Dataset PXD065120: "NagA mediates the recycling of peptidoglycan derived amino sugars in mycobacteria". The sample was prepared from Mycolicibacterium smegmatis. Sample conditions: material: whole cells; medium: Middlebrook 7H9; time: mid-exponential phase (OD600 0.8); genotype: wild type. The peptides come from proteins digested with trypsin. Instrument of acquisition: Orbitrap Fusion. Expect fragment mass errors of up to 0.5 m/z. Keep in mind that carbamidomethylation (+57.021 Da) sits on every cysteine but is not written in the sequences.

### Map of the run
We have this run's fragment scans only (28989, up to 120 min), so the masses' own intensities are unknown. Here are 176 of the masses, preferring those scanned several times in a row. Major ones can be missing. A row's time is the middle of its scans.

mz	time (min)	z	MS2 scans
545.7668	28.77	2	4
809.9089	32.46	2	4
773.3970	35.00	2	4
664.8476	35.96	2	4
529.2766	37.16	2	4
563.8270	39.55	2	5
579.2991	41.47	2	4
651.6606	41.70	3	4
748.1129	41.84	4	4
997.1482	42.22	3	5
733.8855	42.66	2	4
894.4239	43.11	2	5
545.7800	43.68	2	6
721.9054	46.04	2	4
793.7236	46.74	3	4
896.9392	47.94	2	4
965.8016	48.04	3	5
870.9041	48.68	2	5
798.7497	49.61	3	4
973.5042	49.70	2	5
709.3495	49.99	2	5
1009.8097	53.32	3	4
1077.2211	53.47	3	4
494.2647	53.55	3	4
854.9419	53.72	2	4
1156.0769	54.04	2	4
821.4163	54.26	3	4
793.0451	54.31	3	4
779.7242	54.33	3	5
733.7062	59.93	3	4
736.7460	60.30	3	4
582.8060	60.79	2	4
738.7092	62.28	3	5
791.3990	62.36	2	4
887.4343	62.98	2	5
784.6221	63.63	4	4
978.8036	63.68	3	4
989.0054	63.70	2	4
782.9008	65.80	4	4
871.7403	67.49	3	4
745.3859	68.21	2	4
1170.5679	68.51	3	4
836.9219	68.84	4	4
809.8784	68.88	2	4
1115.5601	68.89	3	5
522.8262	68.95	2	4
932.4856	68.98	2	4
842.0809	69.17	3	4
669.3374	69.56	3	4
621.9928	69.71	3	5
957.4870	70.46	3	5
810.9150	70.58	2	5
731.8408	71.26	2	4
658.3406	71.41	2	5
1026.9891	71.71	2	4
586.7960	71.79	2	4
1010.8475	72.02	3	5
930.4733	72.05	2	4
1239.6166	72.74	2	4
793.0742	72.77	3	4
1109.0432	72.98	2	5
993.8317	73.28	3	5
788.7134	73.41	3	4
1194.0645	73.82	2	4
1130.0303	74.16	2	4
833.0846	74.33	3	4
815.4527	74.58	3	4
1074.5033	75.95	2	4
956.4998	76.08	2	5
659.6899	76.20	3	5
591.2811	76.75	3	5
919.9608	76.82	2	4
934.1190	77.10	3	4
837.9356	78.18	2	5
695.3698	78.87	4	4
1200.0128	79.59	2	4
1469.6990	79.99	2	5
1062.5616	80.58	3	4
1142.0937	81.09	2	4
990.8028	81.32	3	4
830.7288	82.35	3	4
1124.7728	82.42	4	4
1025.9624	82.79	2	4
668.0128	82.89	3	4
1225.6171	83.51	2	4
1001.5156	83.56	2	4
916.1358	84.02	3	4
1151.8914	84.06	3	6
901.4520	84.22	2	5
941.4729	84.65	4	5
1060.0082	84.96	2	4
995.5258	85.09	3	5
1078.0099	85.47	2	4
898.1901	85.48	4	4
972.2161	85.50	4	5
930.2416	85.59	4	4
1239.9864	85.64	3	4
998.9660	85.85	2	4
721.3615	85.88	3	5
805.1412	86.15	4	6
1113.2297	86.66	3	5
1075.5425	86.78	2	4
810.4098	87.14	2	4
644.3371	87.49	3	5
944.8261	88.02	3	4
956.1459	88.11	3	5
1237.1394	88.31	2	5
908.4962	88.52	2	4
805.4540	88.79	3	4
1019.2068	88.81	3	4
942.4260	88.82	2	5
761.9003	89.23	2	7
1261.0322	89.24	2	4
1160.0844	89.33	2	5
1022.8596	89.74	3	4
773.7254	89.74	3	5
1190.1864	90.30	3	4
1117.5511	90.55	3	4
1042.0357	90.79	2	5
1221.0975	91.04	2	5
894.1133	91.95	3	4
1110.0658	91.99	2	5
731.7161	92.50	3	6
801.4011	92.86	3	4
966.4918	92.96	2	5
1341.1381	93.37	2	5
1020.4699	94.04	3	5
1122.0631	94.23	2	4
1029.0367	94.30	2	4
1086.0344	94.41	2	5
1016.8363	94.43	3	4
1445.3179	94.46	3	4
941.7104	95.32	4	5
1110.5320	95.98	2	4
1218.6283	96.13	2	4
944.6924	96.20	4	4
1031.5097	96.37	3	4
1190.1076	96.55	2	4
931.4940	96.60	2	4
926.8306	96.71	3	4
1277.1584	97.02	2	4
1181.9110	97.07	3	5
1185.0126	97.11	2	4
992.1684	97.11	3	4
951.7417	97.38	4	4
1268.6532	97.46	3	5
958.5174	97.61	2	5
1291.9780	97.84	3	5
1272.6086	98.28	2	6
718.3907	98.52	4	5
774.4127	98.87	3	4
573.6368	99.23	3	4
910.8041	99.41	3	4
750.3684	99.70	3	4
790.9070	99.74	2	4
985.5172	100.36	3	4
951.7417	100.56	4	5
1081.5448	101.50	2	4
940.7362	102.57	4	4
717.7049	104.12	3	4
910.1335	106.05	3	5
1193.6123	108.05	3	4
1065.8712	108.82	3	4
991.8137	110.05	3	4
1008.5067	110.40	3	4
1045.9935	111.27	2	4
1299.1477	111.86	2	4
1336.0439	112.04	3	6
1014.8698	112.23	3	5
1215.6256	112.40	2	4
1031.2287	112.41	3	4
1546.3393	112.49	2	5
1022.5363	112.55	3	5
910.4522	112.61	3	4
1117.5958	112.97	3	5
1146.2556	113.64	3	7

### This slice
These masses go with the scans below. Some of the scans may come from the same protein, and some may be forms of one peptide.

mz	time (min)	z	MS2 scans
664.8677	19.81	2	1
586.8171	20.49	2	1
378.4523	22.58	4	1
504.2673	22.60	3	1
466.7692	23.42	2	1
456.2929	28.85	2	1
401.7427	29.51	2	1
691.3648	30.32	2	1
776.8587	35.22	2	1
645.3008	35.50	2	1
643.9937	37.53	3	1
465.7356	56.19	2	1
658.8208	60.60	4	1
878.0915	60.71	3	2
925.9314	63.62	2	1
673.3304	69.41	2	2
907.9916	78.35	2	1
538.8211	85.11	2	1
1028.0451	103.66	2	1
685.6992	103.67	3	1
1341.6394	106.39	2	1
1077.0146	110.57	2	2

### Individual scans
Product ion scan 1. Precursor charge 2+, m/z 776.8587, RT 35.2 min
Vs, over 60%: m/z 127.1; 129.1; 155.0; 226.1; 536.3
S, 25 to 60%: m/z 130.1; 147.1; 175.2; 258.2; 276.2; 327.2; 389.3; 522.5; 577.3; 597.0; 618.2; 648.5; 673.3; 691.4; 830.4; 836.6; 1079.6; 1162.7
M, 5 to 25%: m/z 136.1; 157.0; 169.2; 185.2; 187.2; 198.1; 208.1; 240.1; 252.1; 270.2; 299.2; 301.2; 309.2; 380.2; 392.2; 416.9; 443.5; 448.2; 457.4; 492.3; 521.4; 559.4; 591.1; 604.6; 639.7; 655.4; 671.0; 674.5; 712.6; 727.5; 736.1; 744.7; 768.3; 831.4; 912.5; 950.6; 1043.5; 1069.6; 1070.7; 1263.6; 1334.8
Fragment assignments:
mz,ion
147.1,y1
276.2,y2
389.3,y3
536.3,y4
673.3,y5
836.6,y6
950.6,y7
1079.6,y8
155.0,b2
226.1,b3
327.2,b4
129.1,y1-H2O
258.2,y2-H2O
208.1,b3-H2O
309.2,b4-H2O
127.1,a2
198.1,a3
299.2,a4
655.4,y5-H2O or y10-H2O 2+
136.1,imm(Y)
674.5,y5 13C
Best candidate: GPATM[+15.9949]ENYHFLEK - 99%
Source protein: catalase (MSMEI_6071, I7GAC8)

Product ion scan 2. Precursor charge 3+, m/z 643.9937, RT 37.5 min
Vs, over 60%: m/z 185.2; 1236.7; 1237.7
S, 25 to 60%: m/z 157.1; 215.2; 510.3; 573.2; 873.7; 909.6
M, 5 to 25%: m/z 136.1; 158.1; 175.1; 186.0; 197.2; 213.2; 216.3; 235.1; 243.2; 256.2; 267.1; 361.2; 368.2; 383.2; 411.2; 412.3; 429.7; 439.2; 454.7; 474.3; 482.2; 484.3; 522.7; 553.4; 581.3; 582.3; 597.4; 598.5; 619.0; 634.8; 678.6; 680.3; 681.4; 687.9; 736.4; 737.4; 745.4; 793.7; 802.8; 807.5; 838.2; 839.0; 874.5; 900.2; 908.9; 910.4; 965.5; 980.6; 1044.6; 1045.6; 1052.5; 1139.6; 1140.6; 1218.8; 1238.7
Fragment assignments:
mz,ion
175.1,y1
361.2,y3
474.3,y4
573.2,y5
736.4,y6
807.5,y7
454.7,y8 2+
1052.5,y10
1139.6,y11
1236.7,y12
619.0,y12 2+
802.8,y15 2+
838.2,y16 2+
873.7,y17 2+
908.9,y18 2+
185.2,b2
256.2,b3
1218.8,y12-H2O
157.1,a2 or y1-H2O
136.1,imm(Y)
737.4,y6 13C
1140.6,y11 13C
1237.7,y12 13C
Best candidate: IAAATEHPSSGTAYVLGER - 99%
Source protein: ABC-type molybdenum transport system, ATPase component (MSMEG_1046, A0QRA5)

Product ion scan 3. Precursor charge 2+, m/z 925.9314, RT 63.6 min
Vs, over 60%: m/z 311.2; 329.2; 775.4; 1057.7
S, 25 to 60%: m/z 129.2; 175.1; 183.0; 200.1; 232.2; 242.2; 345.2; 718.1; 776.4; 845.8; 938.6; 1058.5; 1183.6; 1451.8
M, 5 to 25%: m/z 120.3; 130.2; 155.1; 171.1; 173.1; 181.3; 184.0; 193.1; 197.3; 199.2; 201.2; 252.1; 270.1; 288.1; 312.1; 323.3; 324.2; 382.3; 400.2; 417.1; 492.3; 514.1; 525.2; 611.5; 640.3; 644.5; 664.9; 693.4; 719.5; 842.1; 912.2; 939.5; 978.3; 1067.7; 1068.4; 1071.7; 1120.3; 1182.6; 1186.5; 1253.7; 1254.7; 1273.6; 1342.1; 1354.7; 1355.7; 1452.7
Fragment assignments:
mz,ion
175.1,y1
232.2,y2
345.2,y3
492.3,y4
775.4,y7
938.6,y8
1067.7,y9
1182.6,y10
1253.7,y11
1354.7,y12
1451.8,y13
329.2,b3
400.2,b4
183.0,b2-H2O
311.2,b3-H2O
382.3,b4-H2O
173.1,a2
120.3,imm(F)
939.5,y8 13C
1452.7,y13 13C
Best candidate: EAQAPTADEYGPEFIGR - 99%
Source protein: catalase (MSMEI_6071, I7GAC8)

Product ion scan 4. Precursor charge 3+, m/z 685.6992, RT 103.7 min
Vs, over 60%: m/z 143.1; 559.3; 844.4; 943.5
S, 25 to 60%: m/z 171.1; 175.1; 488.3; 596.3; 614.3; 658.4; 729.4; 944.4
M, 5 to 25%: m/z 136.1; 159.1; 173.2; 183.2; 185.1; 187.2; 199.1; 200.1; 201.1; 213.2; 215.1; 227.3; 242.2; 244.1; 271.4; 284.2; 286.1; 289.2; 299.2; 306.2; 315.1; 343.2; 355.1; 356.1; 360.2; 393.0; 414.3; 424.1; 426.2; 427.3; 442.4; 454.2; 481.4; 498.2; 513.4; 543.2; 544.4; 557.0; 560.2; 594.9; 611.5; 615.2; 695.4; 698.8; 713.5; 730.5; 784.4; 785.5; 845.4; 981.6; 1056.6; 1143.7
Fragment assignments:
mz,ion
175.1,y1
289.2,y2
360.2,y3
488.3,y4
559.3,y5
658.4,y6
729.4,y7
844.4,y8
943.5,y9
1056.6,y10
1143.7,y11
171.1,b2
242.2,b3
299.2,b4
513.4,b6
614.3,b7
713.5,b8
784.4,b9
557.0,b12 2+
343.2,y3-NH3
596.3,b7-H2O
695.4,b8-H2O
143.1,a2
560.2,y5 13C
615.2,b7 13C
730.5,y7 13C
845.4,y8 13C
944.4,y9 13C
Best candidate: AVAGDVTVAQSIVDAVAQANR - 99%
Source protein: Orotidine 5'-phosphate decarboxylase (pyrF, O08323)

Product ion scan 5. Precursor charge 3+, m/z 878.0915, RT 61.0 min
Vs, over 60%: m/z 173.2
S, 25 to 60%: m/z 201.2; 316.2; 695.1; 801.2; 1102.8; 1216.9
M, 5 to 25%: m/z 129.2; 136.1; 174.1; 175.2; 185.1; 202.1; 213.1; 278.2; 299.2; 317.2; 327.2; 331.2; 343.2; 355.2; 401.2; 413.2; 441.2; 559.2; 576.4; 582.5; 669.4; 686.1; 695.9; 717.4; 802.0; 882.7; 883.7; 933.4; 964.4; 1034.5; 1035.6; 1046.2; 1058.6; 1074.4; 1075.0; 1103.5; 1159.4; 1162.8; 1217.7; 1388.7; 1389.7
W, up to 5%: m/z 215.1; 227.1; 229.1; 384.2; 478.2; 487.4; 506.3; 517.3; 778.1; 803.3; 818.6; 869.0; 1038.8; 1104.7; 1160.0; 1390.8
Fragment assignments:
mz,ion
331.2,y3
487.4,y4
717.4,y6
933.4,y8
1034.5,y9
1162.8,y10
1388.7,y12
695.1,y12 2+
801.2,y14 2+
882.7,y15 2+
964.4,y16 2+
1074.4,y18 2+
1102.8,y19 2+
1216.9,y21 2+
201.2,b2
316.2,b3
129.2,y1-H2O
686.1,y12-H2O 2+
173.2,a2
401.2,a4
136.1,imm(Y)
1035.6,y9 13C
1389.7,y12 13C
Best candidate: TVDIGGYYYPDPEKTSEVMRPSK - 99%
Source protein: Isocitrate dehydrogenase [NADP] (MSMEG_1654, A0QSZ3)

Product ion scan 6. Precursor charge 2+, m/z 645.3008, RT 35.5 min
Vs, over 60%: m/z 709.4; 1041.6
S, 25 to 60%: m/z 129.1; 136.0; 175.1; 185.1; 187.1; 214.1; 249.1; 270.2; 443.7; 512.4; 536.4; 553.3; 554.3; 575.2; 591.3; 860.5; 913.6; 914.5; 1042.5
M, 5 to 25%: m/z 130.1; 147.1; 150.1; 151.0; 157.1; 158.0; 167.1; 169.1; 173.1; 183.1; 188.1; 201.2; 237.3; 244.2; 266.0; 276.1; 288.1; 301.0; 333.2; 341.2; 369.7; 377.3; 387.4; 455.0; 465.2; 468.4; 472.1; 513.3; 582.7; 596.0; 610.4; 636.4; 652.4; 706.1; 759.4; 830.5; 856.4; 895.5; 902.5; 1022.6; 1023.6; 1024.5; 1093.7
Fragment assignments:
mz,ion
175.1,y1
553.3,y4
652.4,y5
709.4,y6
856.4,y7
913.6,y8
1041.6,y9
249.1,b2
377.3,b3
536.4,y4-NH3
895.5,y8-H2O
1024.5,y9-NH3
636.4,precursor-H2O 2+
136.0,imm(Y)
914.5,y8 13C
1042.5,y9 13C
Best candidate: TM[+15.9949]QGFGVNTYR - 99%
Source protein: catalase (MSMEI_6071, I7GAC8)

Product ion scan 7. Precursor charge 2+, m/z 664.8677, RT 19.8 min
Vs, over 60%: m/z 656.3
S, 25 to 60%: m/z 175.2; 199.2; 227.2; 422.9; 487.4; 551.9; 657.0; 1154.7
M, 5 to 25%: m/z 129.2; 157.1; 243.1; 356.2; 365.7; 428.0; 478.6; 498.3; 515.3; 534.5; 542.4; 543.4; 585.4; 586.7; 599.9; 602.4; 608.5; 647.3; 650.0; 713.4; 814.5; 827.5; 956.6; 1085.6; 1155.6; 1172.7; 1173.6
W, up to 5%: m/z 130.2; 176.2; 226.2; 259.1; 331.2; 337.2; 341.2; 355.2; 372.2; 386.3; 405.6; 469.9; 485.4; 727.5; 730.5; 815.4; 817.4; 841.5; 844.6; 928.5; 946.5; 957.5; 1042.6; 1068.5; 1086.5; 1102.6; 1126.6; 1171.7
Fragment assignments:
mz,ion
175.2,y1
331.2,y2
515.3,y4
602.4,y5
730.5,y6
365.7,y6 2+
844.6,y7
422.9,y7 2+
487.4,y8 2+
1102.6,y9
551.9,y9 2+
608.5,y10 2+
227.2,b2
356.2,b3
485.4,b4
727.5,b6
814.5,b7
1154.7,b10
157.1,y1-H2O
498.3,y4-NH3
585.4,y5-NH3
713.4,y6-NH3
827.5,y7-NH3
956.6,y8-NH3
1085.6,y9-NH3
199.2,a2
1126.6,a10
656.3,precursor-H2O 2+
815.4,b7 13C
957.5,y8-NH3 13C
1086.5,y9-NH3 13C
1155.6,b10 13C
Best candidate: LLEENKSPSRR - 99%
Source protein: Isocitrate dehydrogenase [NADP] (MSMEG_1654, A0QSZ3)

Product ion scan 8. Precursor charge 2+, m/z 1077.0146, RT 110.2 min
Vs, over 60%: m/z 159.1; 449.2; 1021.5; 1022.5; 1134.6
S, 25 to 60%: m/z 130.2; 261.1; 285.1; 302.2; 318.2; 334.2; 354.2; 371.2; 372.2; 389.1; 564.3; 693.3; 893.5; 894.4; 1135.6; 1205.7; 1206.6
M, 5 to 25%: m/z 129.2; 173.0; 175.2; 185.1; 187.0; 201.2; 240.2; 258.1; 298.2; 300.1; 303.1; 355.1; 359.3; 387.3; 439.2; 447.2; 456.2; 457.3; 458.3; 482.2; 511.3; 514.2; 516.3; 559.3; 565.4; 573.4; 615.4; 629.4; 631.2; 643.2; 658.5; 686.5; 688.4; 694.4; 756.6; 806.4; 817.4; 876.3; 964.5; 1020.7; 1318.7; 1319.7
Fragment assignments:
mz,ion
261.1,y2
318.2,y3
449.2,y4
564.3,y5
693.3,y6
806.4,y7
893.5,y8
964.5,y9
1021.5,y10
511.3,y10 2+
1134.6,y11
1205.7,y12
1318.7,y13
302.2,b2
389.1,b3
559.3,b5
688.4,b6
129.2,y1-H2O
130.2,y1-NH3
371.2,b3-H2O
817.4,b7-H2O
1319.7,a13
565.4,y5 13C
694.4,y6 13C
894.4,y8 13C
1022.5,y10 13C
1135.6,y11 13C
1206.6,y12 13C
Best candidate: WDSLGEFLALGASLEDMGNK - 99%
Source protein: Isocitrate dehydrogenase [NADP] (MSMEG_1654, A0QSZ3)

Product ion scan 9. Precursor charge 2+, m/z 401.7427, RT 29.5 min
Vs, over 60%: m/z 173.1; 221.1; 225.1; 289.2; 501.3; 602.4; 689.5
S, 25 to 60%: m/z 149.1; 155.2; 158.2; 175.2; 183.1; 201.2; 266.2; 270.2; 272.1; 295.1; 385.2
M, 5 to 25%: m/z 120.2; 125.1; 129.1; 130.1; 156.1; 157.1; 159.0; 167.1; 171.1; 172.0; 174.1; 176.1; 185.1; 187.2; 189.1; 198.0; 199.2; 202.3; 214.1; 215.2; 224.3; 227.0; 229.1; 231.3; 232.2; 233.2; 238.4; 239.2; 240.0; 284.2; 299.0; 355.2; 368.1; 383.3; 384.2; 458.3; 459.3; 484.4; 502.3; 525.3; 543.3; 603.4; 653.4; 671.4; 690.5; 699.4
Fragment assignments:
mz,ion
175.2,y1
232.2,y2
289.2,y3
501.3,y5
602.4,y6
689.5,y7
201.2,b2
157.1,y1-H2O
215.2,y2-NH3
385.2,y4-NH3
671.4,y7-H2O
183.1,b2-H2O
284.2,b3-H2O
383.3,b4-H2O
173.1,a2
502.3,y5 13C
603.4,y6 13C
690.5,y7 13C
Best candidate: LSTVIGGR - 99%
Source protein: catalase (MSMEI_6071, I7GAC8)

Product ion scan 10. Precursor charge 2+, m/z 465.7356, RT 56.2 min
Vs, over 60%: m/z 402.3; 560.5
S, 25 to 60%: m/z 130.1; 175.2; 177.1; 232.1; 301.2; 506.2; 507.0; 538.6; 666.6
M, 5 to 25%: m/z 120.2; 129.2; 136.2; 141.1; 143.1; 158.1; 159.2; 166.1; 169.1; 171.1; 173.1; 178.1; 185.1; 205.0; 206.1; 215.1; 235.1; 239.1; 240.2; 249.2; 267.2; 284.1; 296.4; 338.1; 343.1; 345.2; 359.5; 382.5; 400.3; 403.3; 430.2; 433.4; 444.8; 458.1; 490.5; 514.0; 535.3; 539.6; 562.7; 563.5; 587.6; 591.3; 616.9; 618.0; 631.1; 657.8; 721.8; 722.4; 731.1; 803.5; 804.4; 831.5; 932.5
Fragment assignments:
mz,ion
175.2,y1
232.1,y2
215.1,b2
343.1,b4
458.1,b5
158.1,y1-NH3
Best candidate: LTGADSGPGR - 50%; or none of these - 50%
Source protein: Coenzyme A biosynthesis bifunctional protein CoaBC (coaBC, A0QWT2), if the peptide is right

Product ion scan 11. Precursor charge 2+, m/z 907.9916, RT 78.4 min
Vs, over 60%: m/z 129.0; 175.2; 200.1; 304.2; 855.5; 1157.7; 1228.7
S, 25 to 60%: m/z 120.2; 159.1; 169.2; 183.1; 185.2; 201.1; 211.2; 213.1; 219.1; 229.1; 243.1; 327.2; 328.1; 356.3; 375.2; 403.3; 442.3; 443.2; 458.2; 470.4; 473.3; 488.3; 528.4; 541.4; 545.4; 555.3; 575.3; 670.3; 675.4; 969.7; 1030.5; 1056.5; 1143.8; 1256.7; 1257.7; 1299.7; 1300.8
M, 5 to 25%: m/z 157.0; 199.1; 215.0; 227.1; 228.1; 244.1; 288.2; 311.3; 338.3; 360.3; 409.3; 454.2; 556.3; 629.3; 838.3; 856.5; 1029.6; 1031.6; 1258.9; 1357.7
Fragment assignments:
mz,ion
175.2,y1
473.3,y4
629.3,y6
855.5,y8
969.7,y9
1056.5,y10
1157.7,y11
1228.7,y12
1299.7,y13
157.0,b2
304.2,b3
403.3,b4
555.3,y5-NH3
129.0,a2
1029.6,a11
120.2,imm(F)
856.5,y8 13C
1300.8,y13 13C
Best candidate: GVFVLAATSNPEGVGLQR - 99%
Source protein: Orotidine 5'-phosphate decarboxylase (pyrF, O08323)

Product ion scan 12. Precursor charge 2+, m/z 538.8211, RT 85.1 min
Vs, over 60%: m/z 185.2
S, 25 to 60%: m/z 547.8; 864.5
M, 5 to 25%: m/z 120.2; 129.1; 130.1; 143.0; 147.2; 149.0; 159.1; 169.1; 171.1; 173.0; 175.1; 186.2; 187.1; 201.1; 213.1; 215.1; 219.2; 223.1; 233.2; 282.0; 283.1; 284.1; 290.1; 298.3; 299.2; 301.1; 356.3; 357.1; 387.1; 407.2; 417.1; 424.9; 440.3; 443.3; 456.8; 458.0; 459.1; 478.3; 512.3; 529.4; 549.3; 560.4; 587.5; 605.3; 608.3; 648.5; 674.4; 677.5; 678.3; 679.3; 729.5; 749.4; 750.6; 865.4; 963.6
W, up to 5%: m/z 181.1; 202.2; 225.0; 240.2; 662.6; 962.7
Fragment assignments:
mz,ion
147.2,y1
407.2,y3
478.3,y4
549.3,y5
749.4,y7
864.5,y8
963.6,y9
213.1,b2
129.1,y1-H2O
185.2,a2
387.1,a4
750.6,y7 13C
865.4,y8 13C
Best candidate: IVDSIAAFLK - 99%
Source protein: Coenzyme A biosynthesis bifunctional protein CoaBC (coaBC, A0QWT2)

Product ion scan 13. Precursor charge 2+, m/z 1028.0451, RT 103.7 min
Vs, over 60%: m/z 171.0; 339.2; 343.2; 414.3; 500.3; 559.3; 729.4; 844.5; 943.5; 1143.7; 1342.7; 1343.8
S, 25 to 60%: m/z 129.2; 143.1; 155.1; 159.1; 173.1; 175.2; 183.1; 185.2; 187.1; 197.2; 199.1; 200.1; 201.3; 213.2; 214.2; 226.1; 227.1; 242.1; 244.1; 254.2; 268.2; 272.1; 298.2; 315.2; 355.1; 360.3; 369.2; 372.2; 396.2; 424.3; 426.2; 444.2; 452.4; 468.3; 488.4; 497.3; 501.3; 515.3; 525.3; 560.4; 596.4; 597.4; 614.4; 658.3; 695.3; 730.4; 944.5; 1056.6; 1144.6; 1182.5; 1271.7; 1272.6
Same neutral mass as scan 4, in a different charge state and at about the same time. Shared peaks include that scan's y4, y5, y6, y7, y8, y9, y10 and y11.
Fragment assignments:
mz,ion
175.2,y1
360.3,y3
488.4,y4
559.3,y5
658.3,y6
729.4,y7
844.5,y8
943.5,y9
1056.6,y10
1143.7,y11
1271.7,y12
1342.7,y13
171.0,b2
242.1,b3
414.3,b5
614.4,b7
396.2,b5-H2O
143.1,a2
730.4,y7 13C
944.5,y9 13C
1144.6,y11 13C
1272.6,y12 13C
1343.8,y13 13C
Best candidate: AVAGDVTVAQSIVDAVAQANR - 98%
Source protein: Orotidine 5'-phosphate decarboxylase (pyrF, O08323)

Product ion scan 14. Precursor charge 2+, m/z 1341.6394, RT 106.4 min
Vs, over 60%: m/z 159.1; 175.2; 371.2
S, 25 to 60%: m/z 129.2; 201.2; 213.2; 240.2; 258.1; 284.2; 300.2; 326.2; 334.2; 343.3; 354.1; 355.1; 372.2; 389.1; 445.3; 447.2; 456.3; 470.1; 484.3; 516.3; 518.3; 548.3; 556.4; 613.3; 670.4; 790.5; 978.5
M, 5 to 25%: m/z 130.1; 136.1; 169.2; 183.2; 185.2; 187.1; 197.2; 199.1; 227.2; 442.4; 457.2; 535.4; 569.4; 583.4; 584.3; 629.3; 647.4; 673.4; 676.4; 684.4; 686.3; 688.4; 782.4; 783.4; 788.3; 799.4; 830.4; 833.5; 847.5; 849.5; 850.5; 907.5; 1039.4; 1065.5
Against scan 8, the neutral mass is about 529.25 Da heavier. Recurring here: that scan's b3 and b6. Moved by the same mass: scan 8's y2 to 790.5 (y7 here), y3 to 847.5 (y8 here), y4 to 978.5 (y9 here).
Fragment assignments:
mz,ion
447.2,y4
548.3,y5
676.4,y6
790.5,y7
847.5,y8
978.5,y9
389.1,b3
688.4,b6
129.2,y1-H2O
258.1,y2-H2O
830.4,y8-NH3
284.2,b2-H2O
371.2,b3-H2O
484.3,b4-H2O
670.4,b6-H2O
Best candidate: WDSLGEFLALGASLEDMGNKTGNEK - 90%
Source protein: Isocitrate dehydrogenase [NADP] (MSMEG_1654, A0QSZ3)

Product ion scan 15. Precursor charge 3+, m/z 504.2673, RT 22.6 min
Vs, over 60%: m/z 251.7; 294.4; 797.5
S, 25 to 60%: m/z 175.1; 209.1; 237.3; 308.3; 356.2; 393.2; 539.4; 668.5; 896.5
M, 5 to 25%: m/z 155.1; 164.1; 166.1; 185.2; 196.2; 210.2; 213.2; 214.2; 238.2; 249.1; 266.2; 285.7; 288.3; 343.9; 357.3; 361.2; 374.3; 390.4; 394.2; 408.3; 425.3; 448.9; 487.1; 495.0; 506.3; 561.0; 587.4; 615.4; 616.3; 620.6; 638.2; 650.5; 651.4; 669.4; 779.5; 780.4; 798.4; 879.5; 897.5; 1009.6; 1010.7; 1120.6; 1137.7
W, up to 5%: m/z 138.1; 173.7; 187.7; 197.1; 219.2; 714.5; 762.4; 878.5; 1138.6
Fragment assignments:
mz,ion
175.1,y1
288.3,y2
425.3,y3
213.2,y3 2+
539.4,y4
668.5,y5
797.5,y6
896.5,y7
448.9,y7 2+
1009.6,y8
1137.7,y9
638.2,y10 2+
237.3,b2
374.3,b3
187.7,b3 2+
251.7,b4 2+
615.4,b5
308.3,b5 2+
714.5,b6
487.1,b8 2+
408.3,y3-NH3
650.5,y5-H2O
779.5,y6-H2O
780.4,y6-NH3
390.4,y6-H2O 2+
878.5,y7-H2O
879.5,y7-NH3
1120.6,y9-NH3
219.2,b2-H2O
356.2,b3-H2O
209.1,a2
587.4,a5
357.3,b3-H2O 13C
616.3,b5 13C
669.4,y5 13C
798.4,y6 13C
897.5,y7 13C
1010.7,y8 13C
1138.6,y9 13C
Best candidate: HVHQLVEENHLR - 99%
Source protein: Isocitrate dehydrogenase [NADP] (MSMEG_1654, A0QSZ3)

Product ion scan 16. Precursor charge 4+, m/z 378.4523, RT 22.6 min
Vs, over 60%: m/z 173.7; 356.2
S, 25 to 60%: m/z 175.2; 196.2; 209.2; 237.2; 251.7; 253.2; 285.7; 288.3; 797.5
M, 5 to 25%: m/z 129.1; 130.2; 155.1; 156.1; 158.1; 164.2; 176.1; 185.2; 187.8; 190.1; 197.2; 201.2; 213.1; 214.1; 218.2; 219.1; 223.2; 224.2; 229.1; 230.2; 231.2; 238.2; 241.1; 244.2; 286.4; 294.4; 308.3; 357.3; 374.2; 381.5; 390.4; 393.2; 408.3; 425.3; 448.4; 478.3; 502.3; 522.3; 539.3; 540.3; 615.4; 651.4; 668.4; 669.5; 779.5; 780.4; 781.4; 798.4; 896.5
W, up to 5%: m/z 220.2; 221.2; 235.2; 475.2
Same neutral mass as scan 15, at another charge and at about the same time. The peaks in common include that scan's b5 2+, y1, y2, y3, y4, y5, y6 and y7.
Fragment assignments:
mz,ion
175.2,y1
288.3,y2
425.3,y3
539.3,y4
668.4,y5
797.5,y6
896.5,y7
237.2,b2
187.8,b3 2+
502.3,b4
251.7,b4 2+
615.4,b5
308.3,b5 2+
158.1,y1-NH3
522.3,y4-NH3
780.4,y6-NH3
390.4,y6-H2O 2+
219.1,b2-H2O
356.2,b3-H2O
209.2,a2
357.3,b3-H2O 13C
540.3,y4 13C
669.5,y5 13C
781.4,y6-NH3 13C
798.4,y6 13C
Best candidate: HVHQLVEENHLR - 99%
Source protein: Isocitrate dehydrogenase [NADP] (MSMEG_1654, A0QSZ3)

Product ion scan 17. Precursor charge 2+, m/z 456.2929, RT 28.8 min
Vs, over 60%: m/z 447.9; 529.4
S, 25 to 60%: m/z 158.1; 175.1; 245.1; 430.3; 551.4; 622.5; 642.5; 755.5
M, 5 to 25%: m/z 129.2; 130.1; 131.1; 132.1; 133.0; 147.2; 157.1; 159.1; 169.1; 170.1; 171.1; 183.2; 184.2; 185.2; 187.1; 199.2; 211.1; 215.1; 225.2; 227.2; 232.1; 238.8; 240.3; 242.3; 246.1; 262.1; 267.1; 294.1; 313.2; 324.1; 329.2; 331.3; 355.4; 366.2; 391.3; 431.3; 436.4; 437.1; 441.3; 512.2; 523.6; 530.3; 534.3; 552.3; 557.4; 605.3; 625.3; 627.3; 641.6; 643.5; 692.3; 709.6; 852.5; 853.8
Fragment assignments:
mz,ion
175.1,y1
262.1,y2
529.4,y5
642.5,y6
755.5,y7
551.4,b5
157.1,y1-H2O
158.1,y1-NH3
245.1,y2-NH3
366.2,b3-NH3
129.2,a1
242.3,a2
355.4,a3
622.5,a6
530.3,y5 13C
552.3,b5 13C
643.5,y6 13C
Best candidate: RLLPAVSR - 99%
Source protein: Orotidine 5'-phosphate decarboxylase (pyrF, O08323)

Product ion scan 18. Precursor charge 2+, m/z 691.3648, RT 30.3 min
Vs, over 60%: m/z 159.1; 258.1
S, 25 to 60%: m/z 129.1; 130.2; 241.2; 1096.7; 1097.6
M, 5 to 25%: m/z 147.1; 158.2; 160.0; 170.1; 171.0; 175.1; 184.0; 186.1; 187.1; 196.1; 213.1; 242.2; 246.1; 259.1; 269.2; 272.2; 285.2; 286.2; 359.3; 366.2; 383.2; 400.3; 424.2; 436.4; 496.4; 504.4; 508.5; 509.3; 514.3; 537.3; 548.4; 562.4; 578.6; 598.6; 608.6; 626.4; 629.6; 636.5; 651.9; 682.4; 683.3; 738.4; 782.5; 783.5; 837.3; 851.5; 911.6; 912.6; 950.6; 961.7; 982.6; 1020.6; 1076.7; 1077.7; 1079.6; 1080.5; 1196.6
Fragment assignments:
mz,ion
147.1,y1
246.1,y2
359.3,y3
496.4,y4
782.5,y7
911.6,y8
982.6,y9
1096.7,y10
598.6,y11 2+
286.2,b2
400.3,b3
129.1,y1-H2O
1079.6,y10-NH3
269.2,b2-NH3
383.2,b3-NH3
258.1,a2
682.4,precursor-H2O 2+
783.5,y7 13C
912.6,y8 13C
1097.6,y10 13C
Best candidate: WVNAEGQTHLVK - 99%
Source protein: catalase (MSMEI_6071, I7GAC8)

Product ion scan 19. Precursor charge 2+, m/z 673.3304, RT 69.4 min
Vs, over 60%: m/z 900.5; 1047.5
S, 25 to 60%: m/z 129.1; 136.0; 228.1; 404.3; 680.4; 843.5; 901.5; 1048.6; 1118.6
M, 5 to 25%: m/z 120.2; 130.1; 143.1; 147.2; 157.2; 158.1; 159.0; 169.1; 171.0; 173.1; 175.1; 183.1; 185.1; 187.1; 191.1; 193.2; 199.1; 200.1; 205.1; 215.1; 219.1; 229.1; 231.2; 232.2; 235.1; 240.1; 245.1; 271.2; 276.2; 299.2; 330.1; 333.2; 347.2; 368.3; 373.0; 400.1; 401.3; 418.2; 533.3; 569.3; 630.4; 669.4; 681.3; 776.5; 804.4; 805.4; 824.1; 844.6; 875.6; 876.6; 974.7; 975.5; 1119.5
Fragment assignments:
mz,ion
175.1,y1
232.2,y2
333.2,y3
404.3,y4
533.3,y5
680.4,y6
843.5,y7
900.5,y8
1047.5,y9
1118.6,y10
129.1,b2
228.1,b3
299.2,b4
157.2,y1-H2O
215.1,y2-NH3
271.2,a4
418.2,a5
120.2,imm(F)
136.0,imm(Y)
681.3,y6 13C
844.6,y7 13C
901.5,y8 13C
1048.6,y9 13C
1119.5,y10 13C
Best candidate: GAVAFGYFEATGR - 99%
Source protein: catalase (MSMEI_6071, I7GAC8)

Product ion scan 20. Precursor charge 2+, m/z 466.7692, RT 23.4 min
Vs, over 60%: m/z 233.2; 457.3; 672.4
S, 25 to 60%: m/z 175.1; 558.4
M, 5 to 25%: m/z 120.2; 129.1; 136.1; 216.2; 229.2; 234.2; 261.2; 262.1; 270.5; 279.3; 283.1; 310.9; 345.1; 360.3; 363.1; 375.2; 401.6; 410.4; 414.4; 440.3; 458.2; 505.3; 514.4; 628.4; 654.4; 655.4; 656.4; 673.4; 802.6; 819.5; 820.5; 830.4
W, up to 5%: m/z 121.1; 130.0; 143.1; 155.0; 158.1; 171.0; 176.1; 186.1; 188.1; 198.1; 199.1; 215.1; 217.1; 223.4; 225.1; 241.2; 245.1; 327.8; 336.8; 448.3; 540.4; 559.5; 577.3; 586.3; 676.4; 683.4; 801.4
Fragment assignments:
mz,ion
175.1,y1
360.3,y3
457.3,y4
558.4,y5
672.4,y6
819.5,y7
410.4,y7 2+
261.2,b2
375.2,b3
440.3,y4-NH3
540.4,y5-H2O
654.4,y6-H2O
655.4,y6-NH3
801.4,y7-H2O
233.2,a2
448.3,a4
120.2,imm(F)
559.5,y5 13C
656.4,y6-NH3 13C
673.4,y6 13C
820.5,y7 13C
Best candidate: LFNTPGKR - 99%
Source protein: catalase (MSMEI_6071, I7GAC8)

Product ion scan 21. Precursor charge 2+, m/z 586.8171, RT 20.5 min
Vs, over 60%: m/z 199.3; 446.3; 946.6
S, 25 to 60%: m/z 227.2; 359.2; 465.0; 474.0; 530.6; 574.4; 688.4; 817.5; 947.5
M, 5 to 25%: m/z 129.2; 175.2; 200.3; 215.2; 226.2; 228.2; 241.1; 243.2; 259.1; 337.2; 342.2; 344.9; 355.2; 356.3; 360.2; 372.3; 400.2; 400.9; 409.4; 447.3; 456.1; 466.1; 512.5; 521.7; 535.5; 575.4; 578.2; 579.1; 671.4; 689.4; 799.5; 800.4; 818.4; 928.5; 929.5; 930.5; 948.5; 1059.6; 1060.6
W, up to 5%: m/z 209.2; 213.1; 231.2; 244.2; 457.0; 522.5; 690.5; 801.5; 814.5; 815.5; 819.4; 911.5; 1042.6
Against scan 7, the neutral mass is about 156.10 Da lighter. Shared peaks include scan 7's b2, b3, b7 and y1. Moved by the same mass, divided by the ion's charge: that scan's y4 to 359.2 (y3 here), y5 to 446.3 (y4 here), y6 to 574.4 (y5 here), y7 to 688.4 (y6 here), y7 2+ to 344.9 (y6 2+ here).
Fragment assignments:
mz,ion
175.2,y1
359.2,y3
446.3,y4
574.4,y5
688.4,y6
344.9,y6 2+
817.5,y7
409.4,y7 2+
946.6,y8
474.0,y8 2+
1059.6,y9
530.6,y9 2+
227.2,b2
356.3,b3
814.5,b7
911.5,b8
342.2,y3-NH3
671.4,y6-NH3
799.5,y7-H2O
800.4,y7-NH3
400.2,y7-H2O 2+
928.5,y8-H2O
929.5,y8-NH3
1042.6,y9-NH3
209.2,b2-H2O
199.3,a2
360.2,y3 13C
447.3,y4 13C
575.4,y5 13C
689.4,y6 13C
801.5,y7-NH3 13C
815.5,b7 13C
818.4,y7 13C
930.5,y8-NH3 13C
947.5,y8 13C
1060.6,y9 13C
Best candidate: LLEENKSPSR - 99%
Source protein: Isocitrate dehydrogenase [NADP] (MSMEG_1654, A0QSZ3)

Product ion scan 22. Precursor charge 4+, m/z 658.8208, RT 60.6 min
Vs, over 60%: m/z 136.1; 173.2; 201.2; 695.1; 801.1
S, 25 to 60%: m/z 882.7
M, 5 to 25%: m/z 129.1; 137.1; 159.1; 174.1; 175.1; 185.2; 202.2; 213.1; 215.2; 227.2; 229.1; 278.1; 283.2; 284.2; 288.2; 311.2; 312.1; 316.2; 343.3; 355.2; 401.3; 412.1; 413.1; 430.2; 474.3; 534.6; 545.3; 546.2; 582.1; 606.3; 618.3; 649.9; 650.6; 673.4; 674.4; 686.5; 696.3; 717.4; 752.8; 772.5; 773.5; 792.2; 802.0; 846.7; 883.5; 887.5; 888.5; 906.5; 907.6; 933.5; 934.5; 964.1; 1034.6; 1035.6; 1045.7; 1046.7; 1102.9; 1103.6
The same neutral mass as scan 5, at another charge and at about the same time. The peaks in common include that scan's y6, y8, y9, y12 2+, y14 2+, y15 2+, y16 2+ and y19 2+.
Fragment assignments:
mz,ion
618.3,y5
717.4,y6
846.7,y7
933.5,y8
1034.6,y9
582.1,y10 2+
695.1,y12 2+
752.8,y13 2+
801.1,y14 2+
534.6,y14 3+
882.7,y15 2+
964.1,y16 2+
1045.7,y17 2+
1102.9,y19 2+
201.2,b2
316.2,b3
215.2,b4 2+
129.1,y1-H2O
173.2,a2
288.2,a3
401.3,a4
136.1,imm(Y)
934.5,y8 13C
1035.6,y9 13C
Best candidate: TVDIGGYYYPDPEKTSEVMRPSK - 99%
Source protein: Isocitrate dehydrogenase [NADP] (MSMEG_1654, A0QSZ3)

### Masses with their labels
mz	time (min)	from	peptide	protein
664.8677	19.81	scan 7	LLEENKSPSRR	Isocitrate dehydrogenase [NADP] (A0QSZ3)
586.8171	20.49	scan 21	LLEENKSPSR	Isocitrate dehydrogenase [NADP] (A0QSZ3)
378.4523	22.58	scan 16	HVHQLVEENHLR	Isocitrate dehydrogenase [NADP] (A0QSZ3)
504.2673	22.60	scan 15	HVHQLVEENHLR	Isocitrate dehydrogenase [NADP] (A0QSZ3)
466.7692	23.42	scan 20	LFNTPGKR	catalase (I7GAC8)
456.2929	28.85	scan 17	RLLPAVSR	pyrF
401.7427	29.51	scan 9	LSTVIGGR	catalase (I7GAC8)
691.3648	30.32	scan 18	WVNAEGQTHLVK	catalase (I7GAC8)
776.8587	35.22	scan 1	GPATM[+15.9949]ENYHFLEK	catalase (I7GAC8)
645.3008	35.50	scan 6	TM[+15.9949]QGFGVNTYR	catalase (I7GAC8)
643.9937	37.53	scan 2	IAAATEHPSSGTAYVLGER	ABC-type molybdenum transport system, ATPase component (A0QRA5)
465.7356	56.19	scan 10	LTGADSGPGR (only a guess)	coaBC, if the peptide is right
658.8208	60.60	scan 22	TVDIGGYYYPDPEKTSEVMRPSK	Isocitrate dehydrogenase [NADP] (A0QSZ3)
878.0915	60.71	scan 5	TVDIGGYYYPDPEKTSEVMRPSK	Isocitrate dehydrogenase [NADP] (A0QSZ3)
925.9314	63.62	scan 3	EAQAPTADEYGPEFIGR	catalase (I7GAC8)
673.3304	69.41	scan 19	GAVAFGYFEATGR	catalase (I7GAC8)
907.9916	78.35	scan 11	GVFVLAATSNPEGVGLQR	pyrF
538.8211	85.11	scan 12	IVDSIAAFLK	coaBC
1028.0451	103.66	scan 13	AVAGDVTVAQSIVDAVAQANR	pyrF
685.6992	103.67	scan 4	AVAGDVTVAQSIVDAVAQANR	pyrF
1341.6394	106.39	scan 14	WDSLGEFLALGASLEDMGNKTGNEK	Isocitrate dehydrogenase [NADP] (A0QSZ3)
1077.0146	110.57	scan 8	WDSLGEFLALGASLEDMGNK	Isocitrate dehydrogenase [NADP] (A0QSZ3)

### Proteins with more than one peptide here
- Scans 1, 3, 6, 9, 18, 19 and 20: 7 peptides of catalase (MSMEI_6071, I7GAC8). These scans cover residues 39-51, 69-81, 95-102, 109-116, 207-229 and 413-429 of its 553 residues.
- Scans 4, 11, 13 and 17: 3 peptides of Orotidine 5'-phosphate decarboxylase (pyrF, O08323). These scans cover residues 145-183 and 242-249 of its 276 residues.
- Scans 5, 7, 8, 14, 15, 16, 21 and 22: 6 peptides of Isocitrate dehydrogenase [NADP] (MSMEG_1654, A0QSZ3). These scans cover residues 592-628, 643-653 and 712-734 of its 743 residues.